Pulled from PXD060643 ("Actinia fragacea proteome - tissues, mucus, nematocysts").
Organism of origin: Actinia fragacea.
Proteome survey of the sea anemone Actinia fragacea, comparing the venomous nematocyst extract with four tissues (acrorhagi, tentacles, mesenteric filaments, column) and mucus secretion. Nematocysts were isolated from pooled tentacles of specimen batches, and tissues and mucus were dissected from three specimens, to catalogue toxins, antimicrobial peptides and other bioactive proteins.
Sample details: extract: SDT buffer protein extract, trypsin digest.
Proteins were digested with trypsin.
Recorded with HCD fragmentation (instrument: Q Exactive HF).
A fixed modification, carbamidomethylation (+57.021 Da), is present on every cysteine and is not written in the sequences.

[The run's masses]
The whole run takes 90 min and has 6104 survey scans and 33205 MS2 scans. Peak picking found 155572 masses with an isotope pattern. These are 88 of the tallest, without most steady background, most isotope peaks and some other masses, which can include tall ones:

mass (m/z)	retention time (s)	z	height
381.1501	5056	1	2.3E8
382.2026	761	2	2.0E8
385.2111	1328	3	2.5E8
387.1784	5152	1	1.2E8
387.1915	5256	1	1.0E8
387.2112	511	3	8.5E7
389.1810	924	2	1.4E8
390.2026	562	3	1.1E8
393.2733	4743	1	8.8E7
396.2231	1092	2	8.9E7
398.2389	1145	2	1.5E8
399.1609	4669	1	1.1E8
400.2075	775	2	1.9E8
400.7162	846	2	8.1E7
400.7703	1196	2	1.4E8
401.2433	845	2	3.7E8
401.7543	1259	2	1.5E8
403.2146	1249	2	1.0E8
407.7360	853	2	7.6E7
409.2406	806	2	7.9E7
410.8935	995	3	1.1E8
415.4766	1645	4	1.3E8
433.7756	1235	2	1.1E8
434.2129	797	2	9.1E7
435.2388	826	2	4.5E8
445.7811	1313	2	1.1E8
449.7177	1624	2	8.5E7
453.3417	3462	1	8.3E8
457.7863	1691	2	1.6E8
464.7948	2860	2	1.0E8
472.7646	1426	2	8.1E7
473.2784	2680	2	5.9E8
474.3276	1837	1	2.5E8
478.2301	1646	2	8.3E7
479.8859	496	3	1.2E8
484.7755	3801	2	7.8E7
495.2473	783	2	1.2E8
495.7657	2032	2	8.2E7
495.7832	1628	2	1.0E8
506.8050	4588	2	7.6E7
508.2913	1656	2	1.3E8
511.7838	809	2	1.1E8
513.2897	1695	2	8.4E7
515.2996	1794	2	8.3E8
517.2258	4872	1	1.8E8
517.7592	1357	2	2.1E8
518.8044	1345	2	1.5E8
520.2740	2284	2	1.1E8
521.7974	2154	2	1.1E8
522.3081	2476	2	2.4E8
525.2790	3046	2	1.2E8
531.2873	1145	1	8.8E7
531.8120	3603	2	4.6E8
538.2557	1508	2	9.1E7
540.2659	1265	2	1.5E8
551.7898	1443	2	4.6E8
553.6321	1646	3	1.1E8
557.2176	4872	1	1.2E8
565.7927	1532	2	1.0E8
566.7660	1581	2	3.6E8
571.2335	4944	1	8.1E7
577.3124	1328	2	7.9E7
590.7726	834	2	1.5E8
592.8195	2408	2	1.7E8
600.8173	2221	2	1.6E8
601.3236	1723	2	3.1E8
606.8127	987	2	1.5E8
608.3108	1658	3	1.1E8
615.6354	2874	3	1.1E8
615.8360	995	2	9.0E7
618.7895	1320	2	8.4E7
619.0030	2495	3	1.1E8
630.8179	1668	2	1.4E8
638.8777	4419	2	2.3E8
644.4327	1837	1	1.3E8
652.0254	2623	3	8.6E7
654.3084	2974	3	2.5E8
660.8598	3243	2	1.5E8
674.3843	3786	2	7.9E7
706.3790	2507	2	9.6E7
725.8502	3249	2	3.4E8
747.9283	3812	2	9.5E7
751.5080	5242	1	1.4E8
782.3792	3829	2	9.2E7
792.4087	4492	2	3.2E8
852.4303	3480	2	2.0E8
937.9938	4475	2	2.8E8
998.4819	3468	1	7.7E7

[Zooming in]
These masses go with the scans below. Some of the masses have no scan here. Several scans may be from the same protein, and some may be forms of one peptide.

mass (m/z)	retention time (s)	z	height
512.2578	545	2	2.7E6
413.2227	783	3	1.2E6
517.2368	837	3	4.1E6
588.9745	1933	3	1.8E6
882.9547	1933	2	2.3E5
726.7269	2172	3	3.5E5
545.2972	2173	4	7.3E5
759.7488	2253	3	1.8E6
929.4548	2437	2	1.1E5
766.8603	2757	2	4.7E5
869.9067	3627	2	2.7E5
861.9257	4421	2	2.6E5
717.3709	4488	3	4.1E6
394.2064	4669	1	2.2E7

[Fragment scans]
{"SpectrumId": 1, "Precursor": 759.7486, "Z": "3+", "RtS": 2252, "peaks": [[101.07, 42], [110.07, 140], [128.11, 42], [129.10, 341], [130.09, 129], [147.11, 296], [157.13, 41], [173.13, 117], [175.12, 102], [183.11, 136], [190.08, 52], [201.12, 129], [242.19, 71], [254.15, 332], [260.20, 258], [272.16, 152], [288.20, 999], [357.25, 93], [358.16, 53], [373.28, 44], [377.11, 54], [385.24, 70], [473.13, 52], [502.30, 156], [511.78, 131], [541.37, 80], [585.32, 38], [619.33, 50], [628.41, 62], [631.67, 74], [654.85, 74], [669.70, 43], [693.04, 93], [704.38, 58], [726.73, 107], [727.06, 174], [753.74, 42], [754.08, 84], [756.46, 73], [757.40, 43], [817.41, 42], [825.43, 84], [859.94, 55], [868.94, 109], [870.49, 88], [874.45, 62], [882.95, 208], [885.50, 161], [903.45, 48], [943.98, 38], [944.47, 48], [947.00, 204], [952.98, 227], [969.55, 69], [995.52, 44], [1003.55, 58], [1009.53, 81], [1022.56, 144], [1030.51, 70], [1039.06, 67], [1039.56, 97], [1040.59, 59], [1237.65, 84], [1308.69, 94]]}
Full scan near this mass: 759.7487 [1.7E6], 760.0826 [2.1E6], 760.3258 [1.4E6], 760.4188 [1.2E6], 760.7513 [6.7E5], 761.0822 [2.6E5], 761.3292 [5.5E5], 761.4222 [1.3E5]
Assignment: VTALKDELVASQHEQSPAIIK
Confidence in the match: confident, 99%
Also possible: none close
Protein: Spectrin alpha chain, non-erythrocytic 1-like (LOC116308157, A0A6P8J9G7, Actinia tenebrosa)
Fragment annotation: imm(Q) = 101.07 | imm(H) = 110.07 | y(1)-18 = 129.10 | y(1)-17 = 130.09 | y(1) = 147.11 | a(2) = 173.13 | b(2)-18 = 183.11 | b(2) = 201.12 | y(2)-18 = 242.19 | b(3)-18 = 254.15 | y(2) = 260.20 | b(3) = 272.16 | a(4) = 357.25 | int(DEL) = 358.16 | y(3) = 373.28 | b(4) = 385.24 | y(9)^2+ = 511.78 | y(5) = 541.37 | y(11)^2+ = 619.33 | y(12)^2+ = 654.85 | y(19)^3+ = 693.04 | y(13)^2+ = 704.38 | y(20)^3+ = 726.73 | y(20)^3+ isotope = 727.06 | p-18^3+ = 753.74 | p-17^3+ = 754.08 | y(7) = 756.46 | b(7) = 757.40 | b(15)^2+ = 825.43 | b(16)-18^2+ = 859.94 | b(16)^2+ = 868.94 | b(8) = 870.49 | y(16)-17^2+ = 874.45 | y(16)^2+ = 882.95 | y(8) = 885.50 | b(18)-18^2+ = 943.98 | b(18)-17^2+ = 944.47 | y(17)^2+ = 947.00 | b(18)^2+ = 952.98 | b(9) = 969.55 | y(18)^2+ = 1003.55 | b(19)^2+ = 1009.53 | y(9) = 1022.56 | y(19)^2+ = 1039.06 | y(19)^2+ isotope = 1039.56 | b(10) = 1040.59 | y(11) = 1237.65 | y(12) = 1308.69

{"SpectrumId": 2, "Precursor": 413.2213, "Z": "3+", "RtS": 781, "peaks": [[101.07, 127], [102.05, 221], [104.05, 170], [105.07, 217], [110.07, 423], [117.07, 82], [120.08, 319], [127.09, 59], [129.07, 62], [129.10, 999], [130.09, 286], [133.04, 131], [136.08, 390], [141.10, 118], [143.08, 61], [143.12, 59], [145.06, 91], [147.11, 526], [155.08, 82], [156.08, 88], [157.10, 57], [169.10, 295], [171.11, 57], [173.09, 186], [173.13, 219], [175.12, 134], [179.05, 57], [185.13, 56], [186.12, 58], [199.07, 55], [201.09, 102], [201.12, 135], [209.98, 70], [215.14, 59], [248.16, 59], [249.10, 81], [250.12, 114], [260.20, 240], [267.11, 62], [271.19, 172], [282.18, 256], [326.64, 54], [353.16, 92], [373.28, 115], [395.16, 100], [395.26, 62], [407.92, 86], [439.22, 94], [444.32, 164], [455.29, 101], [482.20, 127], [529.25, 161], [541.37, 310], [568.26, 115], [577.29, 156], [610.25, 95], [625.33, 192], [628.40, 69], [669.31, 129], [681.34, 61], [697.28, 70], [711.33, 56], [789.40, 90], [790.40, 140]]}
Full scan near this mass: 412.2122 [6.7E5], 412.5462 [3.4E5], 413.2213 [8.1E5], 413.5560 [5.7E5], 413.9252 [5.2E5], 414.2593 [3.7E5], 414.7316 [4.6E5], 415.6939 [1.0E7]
Relative to scan 1, this peptide measures about 1039.58 Da lighter. Shared peaks include scan 1's y(1), y(2), y(3) and y(5).
Assignment: SQHEQSPAIIK
Confidence in the match: confident, 99%
Also possible: none close
Protein: Spectrin alpha chain, non-erythrocytic 1-like (LOC116308157, A0A6P8J9G7, Actinia tenebrosa)
Fragment annotation: imm(Q) = 101.07 | imm(E) = 102.05 | imm(H) = 110.07 | y(1)-18 = 129.10 | y(1)-17 = 130.09 | y(1) = 147.11 | b(2)-17 = 199.07 | y(2) = 260.20 | y(5)^2+ = 271.19 | int(PAI) = 282.18 | b(3) = 353.16 | y(3) = 373.28 | int(QHE) = 395.16 | int(PAII) = 395.26 | y(4) = 444.32 | b(4) = 482.20 | y(5) = 541.37 | b(5) = 610.25 | y(6) = 628.40 | b(6) = 697.28

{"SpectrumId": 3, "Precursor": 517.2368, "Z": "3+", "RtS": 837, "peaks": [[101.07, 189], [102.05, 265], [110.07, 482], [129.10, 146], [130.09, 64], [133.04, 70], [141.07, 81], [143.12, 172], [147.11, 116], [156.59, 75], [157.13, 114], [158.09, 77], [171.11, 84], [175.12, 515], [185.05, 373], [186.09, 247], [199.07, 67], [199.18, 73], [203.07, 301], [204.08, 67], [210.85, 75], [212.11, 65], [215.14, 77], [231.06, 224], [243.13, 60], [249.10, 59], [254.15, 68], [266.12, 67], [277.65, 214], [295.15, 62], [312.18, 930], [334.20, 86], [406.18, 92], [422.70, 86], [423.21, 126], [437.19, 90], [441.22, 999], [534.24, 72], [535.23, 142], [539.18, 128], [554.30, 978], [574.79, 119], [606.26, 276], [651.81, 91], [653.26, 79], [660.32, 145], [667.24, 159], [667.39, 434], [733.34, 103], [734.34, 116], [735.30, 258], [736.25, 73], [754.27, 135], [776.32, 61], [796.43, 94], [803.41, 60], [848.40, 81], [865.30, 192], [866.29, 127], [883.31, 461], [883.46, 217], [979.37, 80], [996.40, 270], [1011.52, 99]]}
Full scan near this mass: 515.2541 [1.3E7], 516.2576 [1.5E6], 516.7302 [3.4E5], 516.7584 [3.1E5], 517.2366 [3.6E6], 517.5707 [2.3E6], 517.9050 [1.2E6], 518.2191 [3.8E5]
Assignment: DDGNHQSELIEHR
Confidence in the match: confident, 99%
Also possible: none close
Protein: Spectrin alpha chain, non-erythrocytic 1-like (LOC116308157, A0A6P8J9G7, Actinia tenebrosa)
Fragment annotation: imm(Q) = 101.07 | imm(E) = 102.05 | imm(H) = 110.07 | y(2)^2+ = 156.59 | y(1)-17 = 158.09 | y(1) = 175.12 | a(2) = 203.07 | y(3)-18^2+ = 212.11 | int(EL-28) = 215.14 | b(2) = 231.06 | int(EL) = 243.13 | int(HQ) = 266.12 | y(4)^2+ = 277.65 | y(2)-17 = 295.15 | y(2) = 312.18 | y(5)^2+ = 334.20 | y(3)-18 = 423.21 | int(GNHQ) = 437.19 | y(3) = 441.22 | b(5) = 539.18 | y(4) = 554.30 | y(9)^2+ = 574.79 | y(11)-17^2+ = 651.81 | y(11)^2+ = 660.32 | b(6) = 667.24 | y(5) = 667.39 | b(7) = 754.27 | y(6) = 796.43 | b(8)-18 = 865.30 | b(8)-17 = 866.29 | b(8) = 883.31 | y(7) = 883.46 | b(9)-17 = 979.37 | b(9) = 996.40 | y(8) = 1011.52

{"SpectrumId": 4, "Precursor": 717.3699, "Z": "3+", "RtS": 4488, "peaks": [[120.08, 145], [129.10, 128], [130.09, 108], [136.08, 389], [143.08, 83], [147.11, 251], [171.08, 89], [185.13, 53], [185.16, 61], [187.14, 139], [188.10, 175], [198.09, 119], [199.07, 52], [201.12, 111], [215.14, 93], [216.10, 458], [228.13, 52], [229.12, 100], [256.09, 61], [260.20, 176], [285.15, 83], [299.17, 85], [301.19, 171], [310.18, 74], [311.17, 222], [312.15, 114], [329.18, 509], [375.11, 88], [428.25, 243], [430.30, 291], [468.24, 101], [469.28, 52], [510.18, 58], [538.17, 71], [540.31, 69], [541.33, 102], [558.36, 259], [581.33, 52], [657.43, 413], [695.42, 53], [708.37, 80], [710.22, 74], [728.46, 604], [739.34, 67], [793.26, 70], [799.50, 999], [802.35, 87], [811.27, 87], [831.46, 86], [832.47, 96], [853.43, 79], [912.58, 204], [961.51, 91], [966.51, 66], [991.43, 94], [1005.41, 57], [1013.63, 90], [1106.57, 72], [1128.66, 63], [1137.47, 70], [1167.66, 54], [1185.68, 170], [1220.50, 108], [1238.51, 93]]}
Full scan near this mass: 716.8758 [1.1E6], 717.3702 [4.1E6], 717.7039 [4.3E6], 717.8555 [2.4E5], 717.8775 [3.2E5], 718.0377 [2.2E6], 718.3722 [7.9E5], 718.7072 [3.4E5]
Assignment: NTLVGSDDYGDTLAAVQGLLK
Confidence in the match: confident, 99%
Also possible: none close
Protein: Spectrin alpha chain, non-erythrocytic 1-like (LOC116308157, A0A6P8J9G7, Actinia tenebrosa)
Fragment annotation: y(1)-18 = 129.10 | y(1)-17 = 130.09 | imm(Y) = 136.08 | int(AA) = 143.08 | y(1) = 147.11 | int(LA) = 185.13 | y(3)^2+ = 187.14 | a(2) = 188.10 | b(2)-18 = 198.09 | b(2)-17 = 199.07 | int(TL) = 215.14 | b(2) = 216.10 | int(VQ) = 228.13 | y(2) = 260.20 | int(VQG) = 285.15 | int(AVQ) = 299.17 | a(3) = 301.19 | b(3)-18 = 311.17 | b(3)-17 = 312.15 | b(3) = 329.18 | int(GSDD) = 375.11 | b(4) = 428.25 | y(4) = 430.30 | b(5)-17 = 468.24 | y(5)-17 = 541.33 | y(5) = 558.36 | y(6) = 657.43 | y(7) = 728.46 | y(8) = 799.50 | b(8) = 802.35 | y(9) = 912.58 | b(10)-17 = 1005.41 | y(10) = 1013.63 | y(11) = 1128.66 | b(11) = 1137.47 | y(12)-18 = 1167.66 | y(12) = 1185.68 | b(12)-18 = 1220.50 | b(12) = 1238.51

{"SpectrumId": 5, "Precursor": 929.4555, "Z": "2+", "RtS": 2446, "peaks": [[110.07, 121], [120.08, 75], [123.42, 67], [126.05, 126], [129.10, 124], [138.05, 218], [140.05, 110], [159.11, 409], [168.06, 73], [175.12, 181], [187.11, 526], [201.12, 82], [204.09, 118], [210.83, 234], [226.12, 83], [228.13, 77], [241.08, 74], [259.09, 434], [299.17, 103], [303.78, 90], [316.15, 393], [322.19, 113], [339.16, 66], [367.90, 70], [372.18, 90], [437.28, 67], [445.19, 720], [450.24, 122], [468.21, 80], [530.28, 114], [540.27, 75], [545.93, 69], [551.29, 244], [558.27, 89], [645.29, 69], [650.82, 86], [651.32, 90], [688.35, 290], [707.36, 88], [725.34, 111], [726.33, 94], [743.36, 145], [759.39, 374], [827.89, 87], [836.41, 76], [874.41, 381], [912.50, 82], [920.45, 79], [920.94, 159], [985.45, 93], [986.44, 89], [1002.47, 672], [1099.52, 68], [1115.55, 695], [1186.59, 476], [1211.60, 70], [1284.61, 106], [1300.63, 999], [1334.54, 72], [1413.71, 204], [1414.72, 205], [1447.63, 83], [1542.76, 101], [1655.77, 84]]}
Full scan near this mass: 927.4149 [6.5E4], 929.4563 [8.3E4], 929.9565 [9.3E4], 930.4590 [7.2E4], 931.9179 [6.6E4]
Assignment: SVEEINALQDAHTQFR
Confidence in the match: confident, 99%
Also possible: none close
Protein: Spectrin alpha chain, non-erythrocytic 1-like (LOC116308157, A0A6P8J9G7, Actinia tenebrosa)
Fragment annotation: imm(H) = 110.07 | imm(F) = 120.08 | a(2) = 159.11 | y(1) = 175.12 | b(2) = 187.11 | int(IN) = 228.13 | int(EE-18) = 241.08 | int(EE) = 259.09 | int(INA) = 299.17 | b(3) = 316.15 | y(2) = 322.19 | int(EEI) = 372.18 | b(4) = 445.19 | y(3) = 450.24 | a(5) = 530.28 | b(5)-18 = 540.27 | y(4) = 551.29 | b(5) = 558.27 | y(11)^2+ = 650.82 | y(11)^2+ isotope = 651.32 | y(5) = 688.35 | y(12)^2+ = 707.36 | b(7)-18 = 725.34 | b(7)-17 = 726.33 | b(7) = 743.36 | y(6) = 759.39 | y(14)-17^2+ = 827.89 | y(14)^2+ = 836.41 | y(7) = 874.41 | p-18^2+ = 920.45 | p-17^2+ = 920.94 | y(8)-17 = 985.45 | y(8) = 1002.47 | b(10) = 1099.52 | y(9) = 1115.55 | y(10) = 1186.59 | y(11) = 1300.63 | y(12) = 1413.71 | y(12) isotope = 1414.72 | y(13) = 1542.76

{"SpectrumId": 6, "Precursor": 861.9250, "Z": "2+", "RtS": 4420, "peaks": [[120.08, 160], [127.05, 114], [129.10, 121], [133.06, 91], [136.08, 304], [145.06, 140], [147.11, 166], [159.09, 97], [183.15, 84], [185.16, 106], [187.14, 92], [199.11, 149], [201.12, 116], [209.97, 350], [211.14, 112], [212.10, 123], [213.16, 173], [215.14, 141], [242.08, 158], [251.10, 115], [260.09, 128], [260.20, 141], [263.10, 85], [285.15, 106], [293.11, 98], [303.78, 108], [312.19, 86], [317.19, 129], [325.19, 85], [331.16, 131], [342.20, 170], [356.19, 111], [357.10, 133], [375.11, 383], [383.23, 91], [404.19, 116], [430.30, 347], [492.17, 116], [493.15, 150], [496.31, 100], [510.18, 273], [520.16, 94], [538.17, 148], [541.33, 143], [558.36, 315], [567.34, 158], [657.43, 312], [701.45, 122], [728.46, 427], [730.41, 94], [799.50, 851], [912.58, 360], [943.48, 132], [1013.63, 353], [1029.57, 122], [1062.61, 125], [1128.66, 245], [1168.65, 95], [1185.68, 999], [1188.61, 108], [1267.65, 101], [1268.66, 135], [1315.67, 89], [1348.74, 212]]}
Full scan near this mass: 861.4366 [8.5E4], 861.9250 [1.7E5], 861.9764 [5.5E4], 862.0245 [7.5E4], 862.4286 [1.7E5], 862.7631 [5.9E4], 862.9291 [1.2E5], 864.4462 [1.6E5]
Against scan 4, the neutral mass is about 427.25 Da lighter. The peaks in common include that scan's y(5), y(6), y(7), y(8), y(9), y(10), y(11) and y(12).
Assignment: GSDDYGDTLAAVQGLLK
Confidence in the match: confident, 99%
Also possible: none close
Protein: Spectrin alpha chain, non-erythrocytic 1-like (LOC116308157, A0A6P8J9G7, Actinia tenebrosa)
Fragment annotation: b(2)-18 = 127.05 | y(1)-18 = 129.10 | imm(Y) = 136.08 | b(2) = 145.06 | y(1) = 147.11 | int(TL-28) = 187.14 | int(TL) = 215.14 | b(3)-18 = 242.08 | b(3) = 260.09 | y(2) = 260.20 | int(VQG) = 285.15 | int(AVQG) = 356.19 | b(4)-18 = 357.10 | b(4) = 375.11 | y(4) = 430.30 | a(5) = 510.18 | b(5)-18 = 520.16 | b(5) = 538.17 | y(5)-17 = 541.33 | y(5) = 558.36 | y(6) = 657.43 | y(7) = 728.46 | y(8) = 799.50 | y(9) = 912.58 | y(10) = 1013.63 | y(11) = 1128.66 | y(12)-17 = 1168.65 | y(12) = 1185.68 | y(13) = 1348.74

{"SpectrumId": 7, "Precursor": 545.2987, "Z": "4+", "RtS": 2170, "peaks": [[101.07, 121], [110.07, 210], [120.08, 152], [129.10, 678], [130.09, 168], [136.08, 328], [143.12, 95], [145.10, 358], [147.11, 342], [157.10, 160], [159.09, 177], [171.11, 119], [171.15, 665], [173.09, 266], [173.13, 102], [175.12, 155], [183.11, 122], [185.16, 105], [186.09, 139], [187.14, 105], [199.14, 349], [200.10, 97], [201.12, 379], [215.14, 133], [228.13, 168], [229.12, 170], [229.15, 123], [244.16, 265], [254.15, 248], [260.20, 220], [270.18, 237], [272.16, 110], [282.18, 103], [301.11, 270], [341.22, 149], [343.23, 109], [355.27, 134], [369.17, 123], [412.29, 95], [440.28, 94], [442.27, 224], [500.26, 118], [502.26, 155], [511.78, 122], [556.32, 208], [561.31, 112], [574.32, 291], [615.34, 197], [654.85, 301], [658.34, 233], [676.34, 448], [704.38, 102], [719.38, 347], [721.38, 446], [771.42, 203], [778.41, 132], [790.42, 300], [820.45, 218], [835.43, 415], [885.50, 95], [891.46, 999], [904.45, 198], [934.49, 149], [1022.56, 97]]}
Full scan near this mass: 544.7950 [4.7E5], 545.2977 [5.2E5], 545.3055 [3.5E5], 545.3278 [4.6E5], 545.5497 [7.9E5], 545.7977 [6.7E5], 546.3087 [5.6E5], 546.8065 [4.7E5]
Compared with scan 1, the neutral mass is about 99.06 Da lighter. Shared peaks include that scan's y(1), y(2), y(8), y(9), y(9)^2+, y(12)^2+ and y(13)^2+. Shifted by that mass: that scan's b(7) to 658.34 (b(6) here), b(8) to 771.42 (b(7) here).
Assignment: TALKDELVASQHEQSPAIIK
Confidence in the match: probable, 90%
Also possible: none close
Protein: Spectrin alpha chain, non-erythrocytic 1-like (LOC116308157, A0A6P8J9G7, Actinia tenebrosa)
Fragment annotation: imm(Q) = 101.07 | imm(H) = 110.07 | y(1)-18 = 129.10 | y(1)-17 = 130.09 | a(2) = 145.10 | y(1) = 147.11 | b(2) = 173.09 | y(3)^2+ = 187.14 | y(2) = 260.20 | y(3)-18 = 355.27 | y(9)^2+ = 511.78 | y(12)^2+ = 654.85 | b(6) = 658.34 | y(13)^2+ = 704.38 | b(7) = 771.42 | y(8) = 885.50 | y(9) = 1022.56

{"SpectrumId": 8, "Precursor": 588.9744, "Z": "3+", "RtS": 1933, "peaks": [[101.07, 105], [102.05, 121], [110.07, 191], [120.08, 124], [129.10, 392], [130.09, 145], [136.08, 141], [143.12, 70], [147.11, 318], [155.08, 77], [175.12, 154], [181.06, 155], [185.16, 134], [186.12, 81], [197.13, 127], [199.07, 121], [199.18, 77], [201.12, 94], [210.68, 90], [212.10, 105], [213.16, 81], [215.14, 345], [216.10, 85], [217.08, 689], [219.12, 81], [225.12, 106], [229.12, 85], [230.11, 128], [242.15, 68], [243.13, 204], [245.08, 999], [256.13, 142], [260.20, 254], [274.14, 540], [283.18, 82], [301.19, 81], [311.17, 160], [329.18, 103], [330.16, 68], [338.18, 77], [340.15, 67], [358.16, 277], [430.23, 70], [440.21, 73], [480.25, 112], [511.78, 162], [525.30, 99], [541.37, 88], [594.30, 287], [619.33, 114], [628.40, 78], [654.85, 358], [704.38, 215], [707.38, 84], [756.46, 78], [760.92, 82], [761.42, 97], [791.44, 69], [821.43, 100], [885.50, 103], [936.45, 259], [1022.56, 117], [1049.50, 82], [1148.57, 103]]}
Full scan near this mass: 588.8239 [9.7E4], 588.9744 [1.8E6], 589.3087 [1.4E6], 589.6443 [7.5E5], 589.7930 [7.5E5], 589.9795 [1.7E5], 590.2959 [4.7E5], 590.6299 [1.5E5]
Relative to scan 7, this peptide measures about 413.26 Da lighter. Shared peaks include scan 7's y(1), y(2), y(8), y(9), y(9)^2+, y(12)^2+ and y(13)^2+. Shifted by that mass: scan 7's b(6) to 245.08 (b(2) here), b(7) to 358.16 (b(3) here).
Assignment: DELVASQHEQSPAIIK
Confidence in the match: confident, 99%
Also possible: none close
Protein: Spectrin alpha chain, non-erythrocytic 1-like (LOC116308157, A0A6P8J9G7, Actinia tenebrosa)
Fragment annotation: imm(Q) = 101.07 | imm(E) = 102.05 | imm(H) = 110.07 | y(1)-18 = 129.10 | y(1)-17 = 130.09 | y(1) = 147.11 | int(LV-28) = 185.16 | int(LV) = 213.16 | int(EL-28) = 215.14 | int(SQ) = 216.10 | a(2) = 217.08 | int(EL-18) = 225.12 | int(EL) = 243.13 | b(2) = 245.08 | int(SPA) = 256.13 | y(2) = 260.20 | a(3) = 330.16 | b(3)-18 = 340.15 | b(3) = 358.16 | y(9)^2+ = 511.78 | y(5) = 541.37 | y(11)^2+ = 619.33 | y(6) = 628.40 | y(12)^2+ = 654.85 | y(13)^2+ = 704.38 | y(7) = 756.46 | y(14)^2+ = 760.92 | y(14)^2+ isotope = 761.42 | y(8) = 885.50 | y(9) = 1022.56

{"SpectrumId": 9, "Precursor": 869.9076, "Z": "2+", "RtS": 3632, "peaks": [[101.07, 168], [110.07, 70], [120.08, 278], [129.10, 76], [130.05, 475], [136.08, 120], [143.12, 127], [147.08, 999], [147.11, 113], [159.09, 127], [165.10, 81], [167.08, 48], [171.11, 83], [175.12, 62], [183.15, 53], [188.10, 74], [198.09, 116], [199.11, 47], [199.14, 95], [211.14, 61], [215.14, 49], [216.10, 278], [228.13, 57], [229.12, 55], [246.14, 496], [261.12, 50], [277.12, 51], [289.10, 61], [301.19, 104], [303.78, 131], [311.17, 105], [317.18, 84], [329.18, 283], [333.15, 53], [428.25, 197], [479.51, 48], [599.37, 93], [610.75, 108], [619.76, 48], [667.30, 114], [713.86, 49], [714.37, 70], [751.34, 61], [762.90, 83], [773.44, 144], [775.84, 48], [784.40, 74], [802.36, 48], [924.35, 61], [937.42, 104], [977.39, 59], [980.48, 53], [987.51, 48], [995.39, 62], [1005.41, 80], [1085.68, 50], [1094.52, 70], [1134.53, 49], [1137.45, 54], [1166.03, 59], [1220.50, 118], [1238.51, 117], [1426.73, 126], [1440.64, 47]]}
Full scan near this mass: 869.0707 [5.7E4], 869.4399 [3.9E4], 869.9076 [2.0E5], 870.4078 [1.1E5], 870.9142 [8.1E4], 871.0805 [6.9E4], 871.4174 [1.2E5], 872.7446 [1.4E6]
Relative to scan 4, this peptide measures about 411.29 Da lighter. Shared peaks include that scan's b(2), b(3), b(4), b(8) and b(12). Moved by the same mass: that scan's y(5) to 147.08 (y(1) here), y(6) to 246.14 (y(2) here), y(7) to 317.18 (y(3) here).
Assignment: NTLVGSDDYGDTLAAVQ
Confidence in the match: confident, 99%
Also possible: none close
Protein: Spectrin alpha chain, non-erythrocytic 1-like (LOC116308157, A0A6P8J9G7, Actinia tenebrosa)
Fragment annotation: imm(Q) = 101.07 | y(1)-17 = 130.05 | imm(Y) = 136.08 | int(AV-28) = 143.12 | y(1) = 147.08 | int(AV) = 171.11 | a(2) = 188.10 | b(2)-18 = 198.09 | int(TL) = 215.14 | b(2) = 216.10 | y(2)-18 = 228.13 | y(2)-17 = 229.12 | y(2) = 246.14 | a(3) = 301.19 | b(3)-18 = 311.17 | y(3) = 317.18 | b(3) = 329.18 | b(4) = 428.25 | b(8) = 802.36 | b(10)-17 = 1005.41 | b(12)-18 = 1220.50 | b(12) = 1238.51

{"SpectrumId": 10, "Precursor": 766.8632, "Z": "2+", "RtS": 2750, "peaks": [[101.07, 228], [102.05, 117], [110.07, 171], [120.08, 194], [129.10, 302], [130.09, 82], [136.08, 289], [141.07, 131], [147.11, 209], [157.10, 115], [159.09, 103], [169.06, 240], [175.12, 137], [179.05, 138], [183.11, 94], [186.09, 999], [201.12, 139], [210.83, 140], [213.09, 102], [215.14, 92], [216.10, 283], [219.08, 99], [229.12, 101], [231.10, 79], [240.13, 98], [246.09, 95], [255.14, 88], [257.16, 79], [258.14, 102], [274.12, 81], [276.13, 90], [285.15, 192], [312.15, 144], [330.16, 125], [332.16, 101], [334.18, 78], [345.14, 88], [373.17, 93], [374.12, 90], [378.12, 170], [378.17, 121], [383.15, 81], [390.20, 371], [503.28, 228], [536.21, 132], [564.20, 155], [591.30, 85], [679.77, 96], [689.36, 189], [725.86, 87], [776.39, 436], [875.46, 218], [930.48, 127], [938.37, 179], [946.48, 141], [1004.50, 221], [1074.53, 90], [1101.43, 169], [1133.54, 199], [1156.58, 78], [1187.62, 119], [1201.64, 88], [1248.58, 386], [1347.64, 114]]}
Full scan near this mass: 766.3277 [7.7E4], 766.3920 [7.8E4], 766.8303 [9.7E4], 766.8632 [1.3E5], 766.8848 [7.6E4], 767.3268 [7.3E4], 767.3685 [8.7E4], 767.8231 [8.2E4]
Assignment: ANVDEEVSWINEK
Confidence in the match: confident, 99%
Also possible: none close
Protein: Spectrin alpha chain, non-erythrocytic 1-like (LOC116308157, A0A6P8J9G7, Actinia tenebrosa)
Fragment annotation: imm(E) = 102.05 | y(1)-18 = 129.10 | y(1)-17 = 130.09 | y(1) = 147.11 | imm(W) = 159.09 | b(2)-17 = 169.06 | b(2) = 186.09 | int(EV-28) = 201.12 | int(EV) = 229.12 | a(3) = 257.16 | y(2)-18 = 258.14 | int(SW) = 274.12 | b(3) = 285.15 | y(3)-17 = 373.17 | int(DEE) = 374.12 | b(4)-17 = 383.15 | y(3) = 390.20 | y(4) = 503.28 | y(5) = 689.36 | y(6) = 776.39 | y(7) = 875.46 | y(8) = 1004.50 | y(9) = 1133.54 | y(10) = 1248.58 | y(11) = 1347.64

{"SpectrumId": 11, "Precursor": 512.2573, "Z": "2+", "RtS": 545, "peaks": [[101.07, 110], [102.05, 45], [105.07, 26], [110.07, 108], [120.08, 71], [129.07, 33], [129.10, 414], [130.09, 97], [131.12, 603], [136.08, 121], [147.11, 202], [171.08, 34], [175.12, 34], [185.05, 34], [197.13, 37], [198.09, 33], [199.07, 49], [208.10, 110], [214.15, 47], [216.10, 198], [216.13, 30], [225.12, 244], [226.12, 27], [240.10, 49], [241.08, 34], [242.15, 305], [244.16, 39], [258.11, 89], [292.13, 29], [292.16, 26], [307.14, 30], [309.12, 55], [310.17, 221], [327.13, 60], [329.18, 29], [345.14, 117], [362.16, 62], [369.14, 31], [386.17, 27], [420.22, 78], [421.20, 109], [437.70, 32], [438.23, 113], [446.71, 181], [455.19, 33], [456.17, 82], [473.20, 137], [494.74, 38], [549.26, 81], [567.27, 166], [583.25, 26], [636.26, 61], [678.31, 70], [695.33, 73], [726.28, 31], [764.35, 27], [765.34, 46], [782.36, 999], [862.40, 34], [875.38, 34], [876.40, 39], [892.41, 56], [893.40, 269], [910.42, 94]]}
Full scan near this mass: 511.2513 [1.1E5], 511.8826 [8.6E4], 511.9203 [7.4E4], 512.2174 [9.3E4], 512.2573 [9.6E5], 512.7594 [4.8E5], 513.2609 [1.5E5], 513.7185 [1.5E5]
Assignment: LQSQEQYK
Confidence in the match: confident, 99%
Also possible: none close
Protein: Spectrin alpha chain, non-erythrocytic 1-like (LOC116308157, A0A6P8J9G7, Actinia tenebrosa)
Fragment annotation: imm(Q) = 101.07 | imm(E) = 102.05 | y(1)-18 = 129.10 | y(1)-17 = 130.09 | imm(Y) = 136.08 | y(1) = 147.11 | int(QS-18) = 198.09 | a(2) = 214.15 | int(QS) = 216.10 | b(2)-17 = 225.12 | int(QE-18) = 240.10 | b(2) = 242.15 | int(QE) = 258.11 | int(QY) = 292.13 | y(2)-18 = 292.16 | y(2) = 310.17 | int(SQE-18) = 327.13 | b(3) = 329.18 | int(SQE) = 345.14 | int(QEQ) = 386.17 | y(3)-18 = 420.22 | y(3)-17 = 421.20 | y(3) = 438.23 | y(7)-18^2+ = 446.71 | int(QSQE) = 473.20 | y(4)-18 = 549.26 | y(4) = 567.27 | y(5)-17 = 678.31 | y(5) = 695.33 | y(6)-18 = 764.35 | y(6)-17 = 765.34 | y(6) = 782.36 | y(7)-18 = 892.41 | y(7)-17 = 893.40 | y(7) = 910.42

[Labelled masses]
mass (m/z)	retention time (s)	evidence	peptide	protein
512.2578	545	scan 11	LQSQEQYK	Spectrin alpha chain, non-erythrocytic 1-like (A0A6P8J9G7)
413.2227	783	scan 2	SQHEQSPAIIK	Spectrin alpha chain, non-erythrocytic 1-like (A0A6P8J9G7)
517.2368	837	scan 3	DDGNHQSELIEHR	Spectrin alpha chain, non-erythrocytic 1-like (A0A6P8J9G7)
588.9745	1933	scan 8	DELVASQHEQSPAIIK	Spectrin alpha chain, non-erythrocytic 1-like (A0A6P8J9G7)
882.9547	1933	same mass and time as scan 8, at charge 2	DELVASQHEQSPAIIK	Spectrin alpha chain, non-erythrocytic 1-like (A0A6P8J9G7)
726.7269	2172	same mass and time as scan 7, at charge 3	TALKDELVASQHEQSPAIIK	Spectrin alpha chain, non-erythrocytic 1-like (A0A6P8J9G7)
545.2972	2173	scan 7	TALKDELVASQHEQSPAIIK	Spectrin alpha chain, non-erythrocytic 1-like (A0A6P8J9G7)
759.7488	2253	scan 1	VTALKDELVASQHEQSPAIIK	Spectrin alpha chain, non-erythrocytic 1-like (A0A6P8J9G7)
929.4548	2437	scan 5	SVEEINALQDAHTQFR	Spectrin alpha chain, non-erythrocytic 1-like (A0A6P8J9G7)
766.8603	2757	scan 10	ANVDEEVSWINEK	Spectrin alpha chain, non-erythrocytic 1-like (A0A6P8J9G7)
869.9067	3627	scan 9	NTLVGSDDYGDTLAAVQ	Spectrin alpha chain, non-erythrocytic 1-like (A0A6P8J9G7)
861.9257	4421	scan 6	GSDDYGDTLAAVQGLLK	Spectrin alpha chain, non-erythrocytic 1-like (A0A6P8J9G7)
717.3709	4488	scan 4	NTLVGSDDYGDTLAAVQGLLK	Spectrin alpha chain, non-erythrocytic 1-like (A0A6P8J9G7)
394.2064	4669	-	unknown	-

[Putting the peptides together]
- Scans 1, 2, 3, 4, 5, 6, 7, 8, 9, 10 and 11: 11 peptides of Spectrin alpha chain, non-erythrocytic 1-like (LOC116308157, A0A6P8J9G7, Actinia tenebrosa). These scans cover residues 1823-1856, 1884-1896, 1982-2002, 2026-2033 and 2068-2083 of its 2414 residues.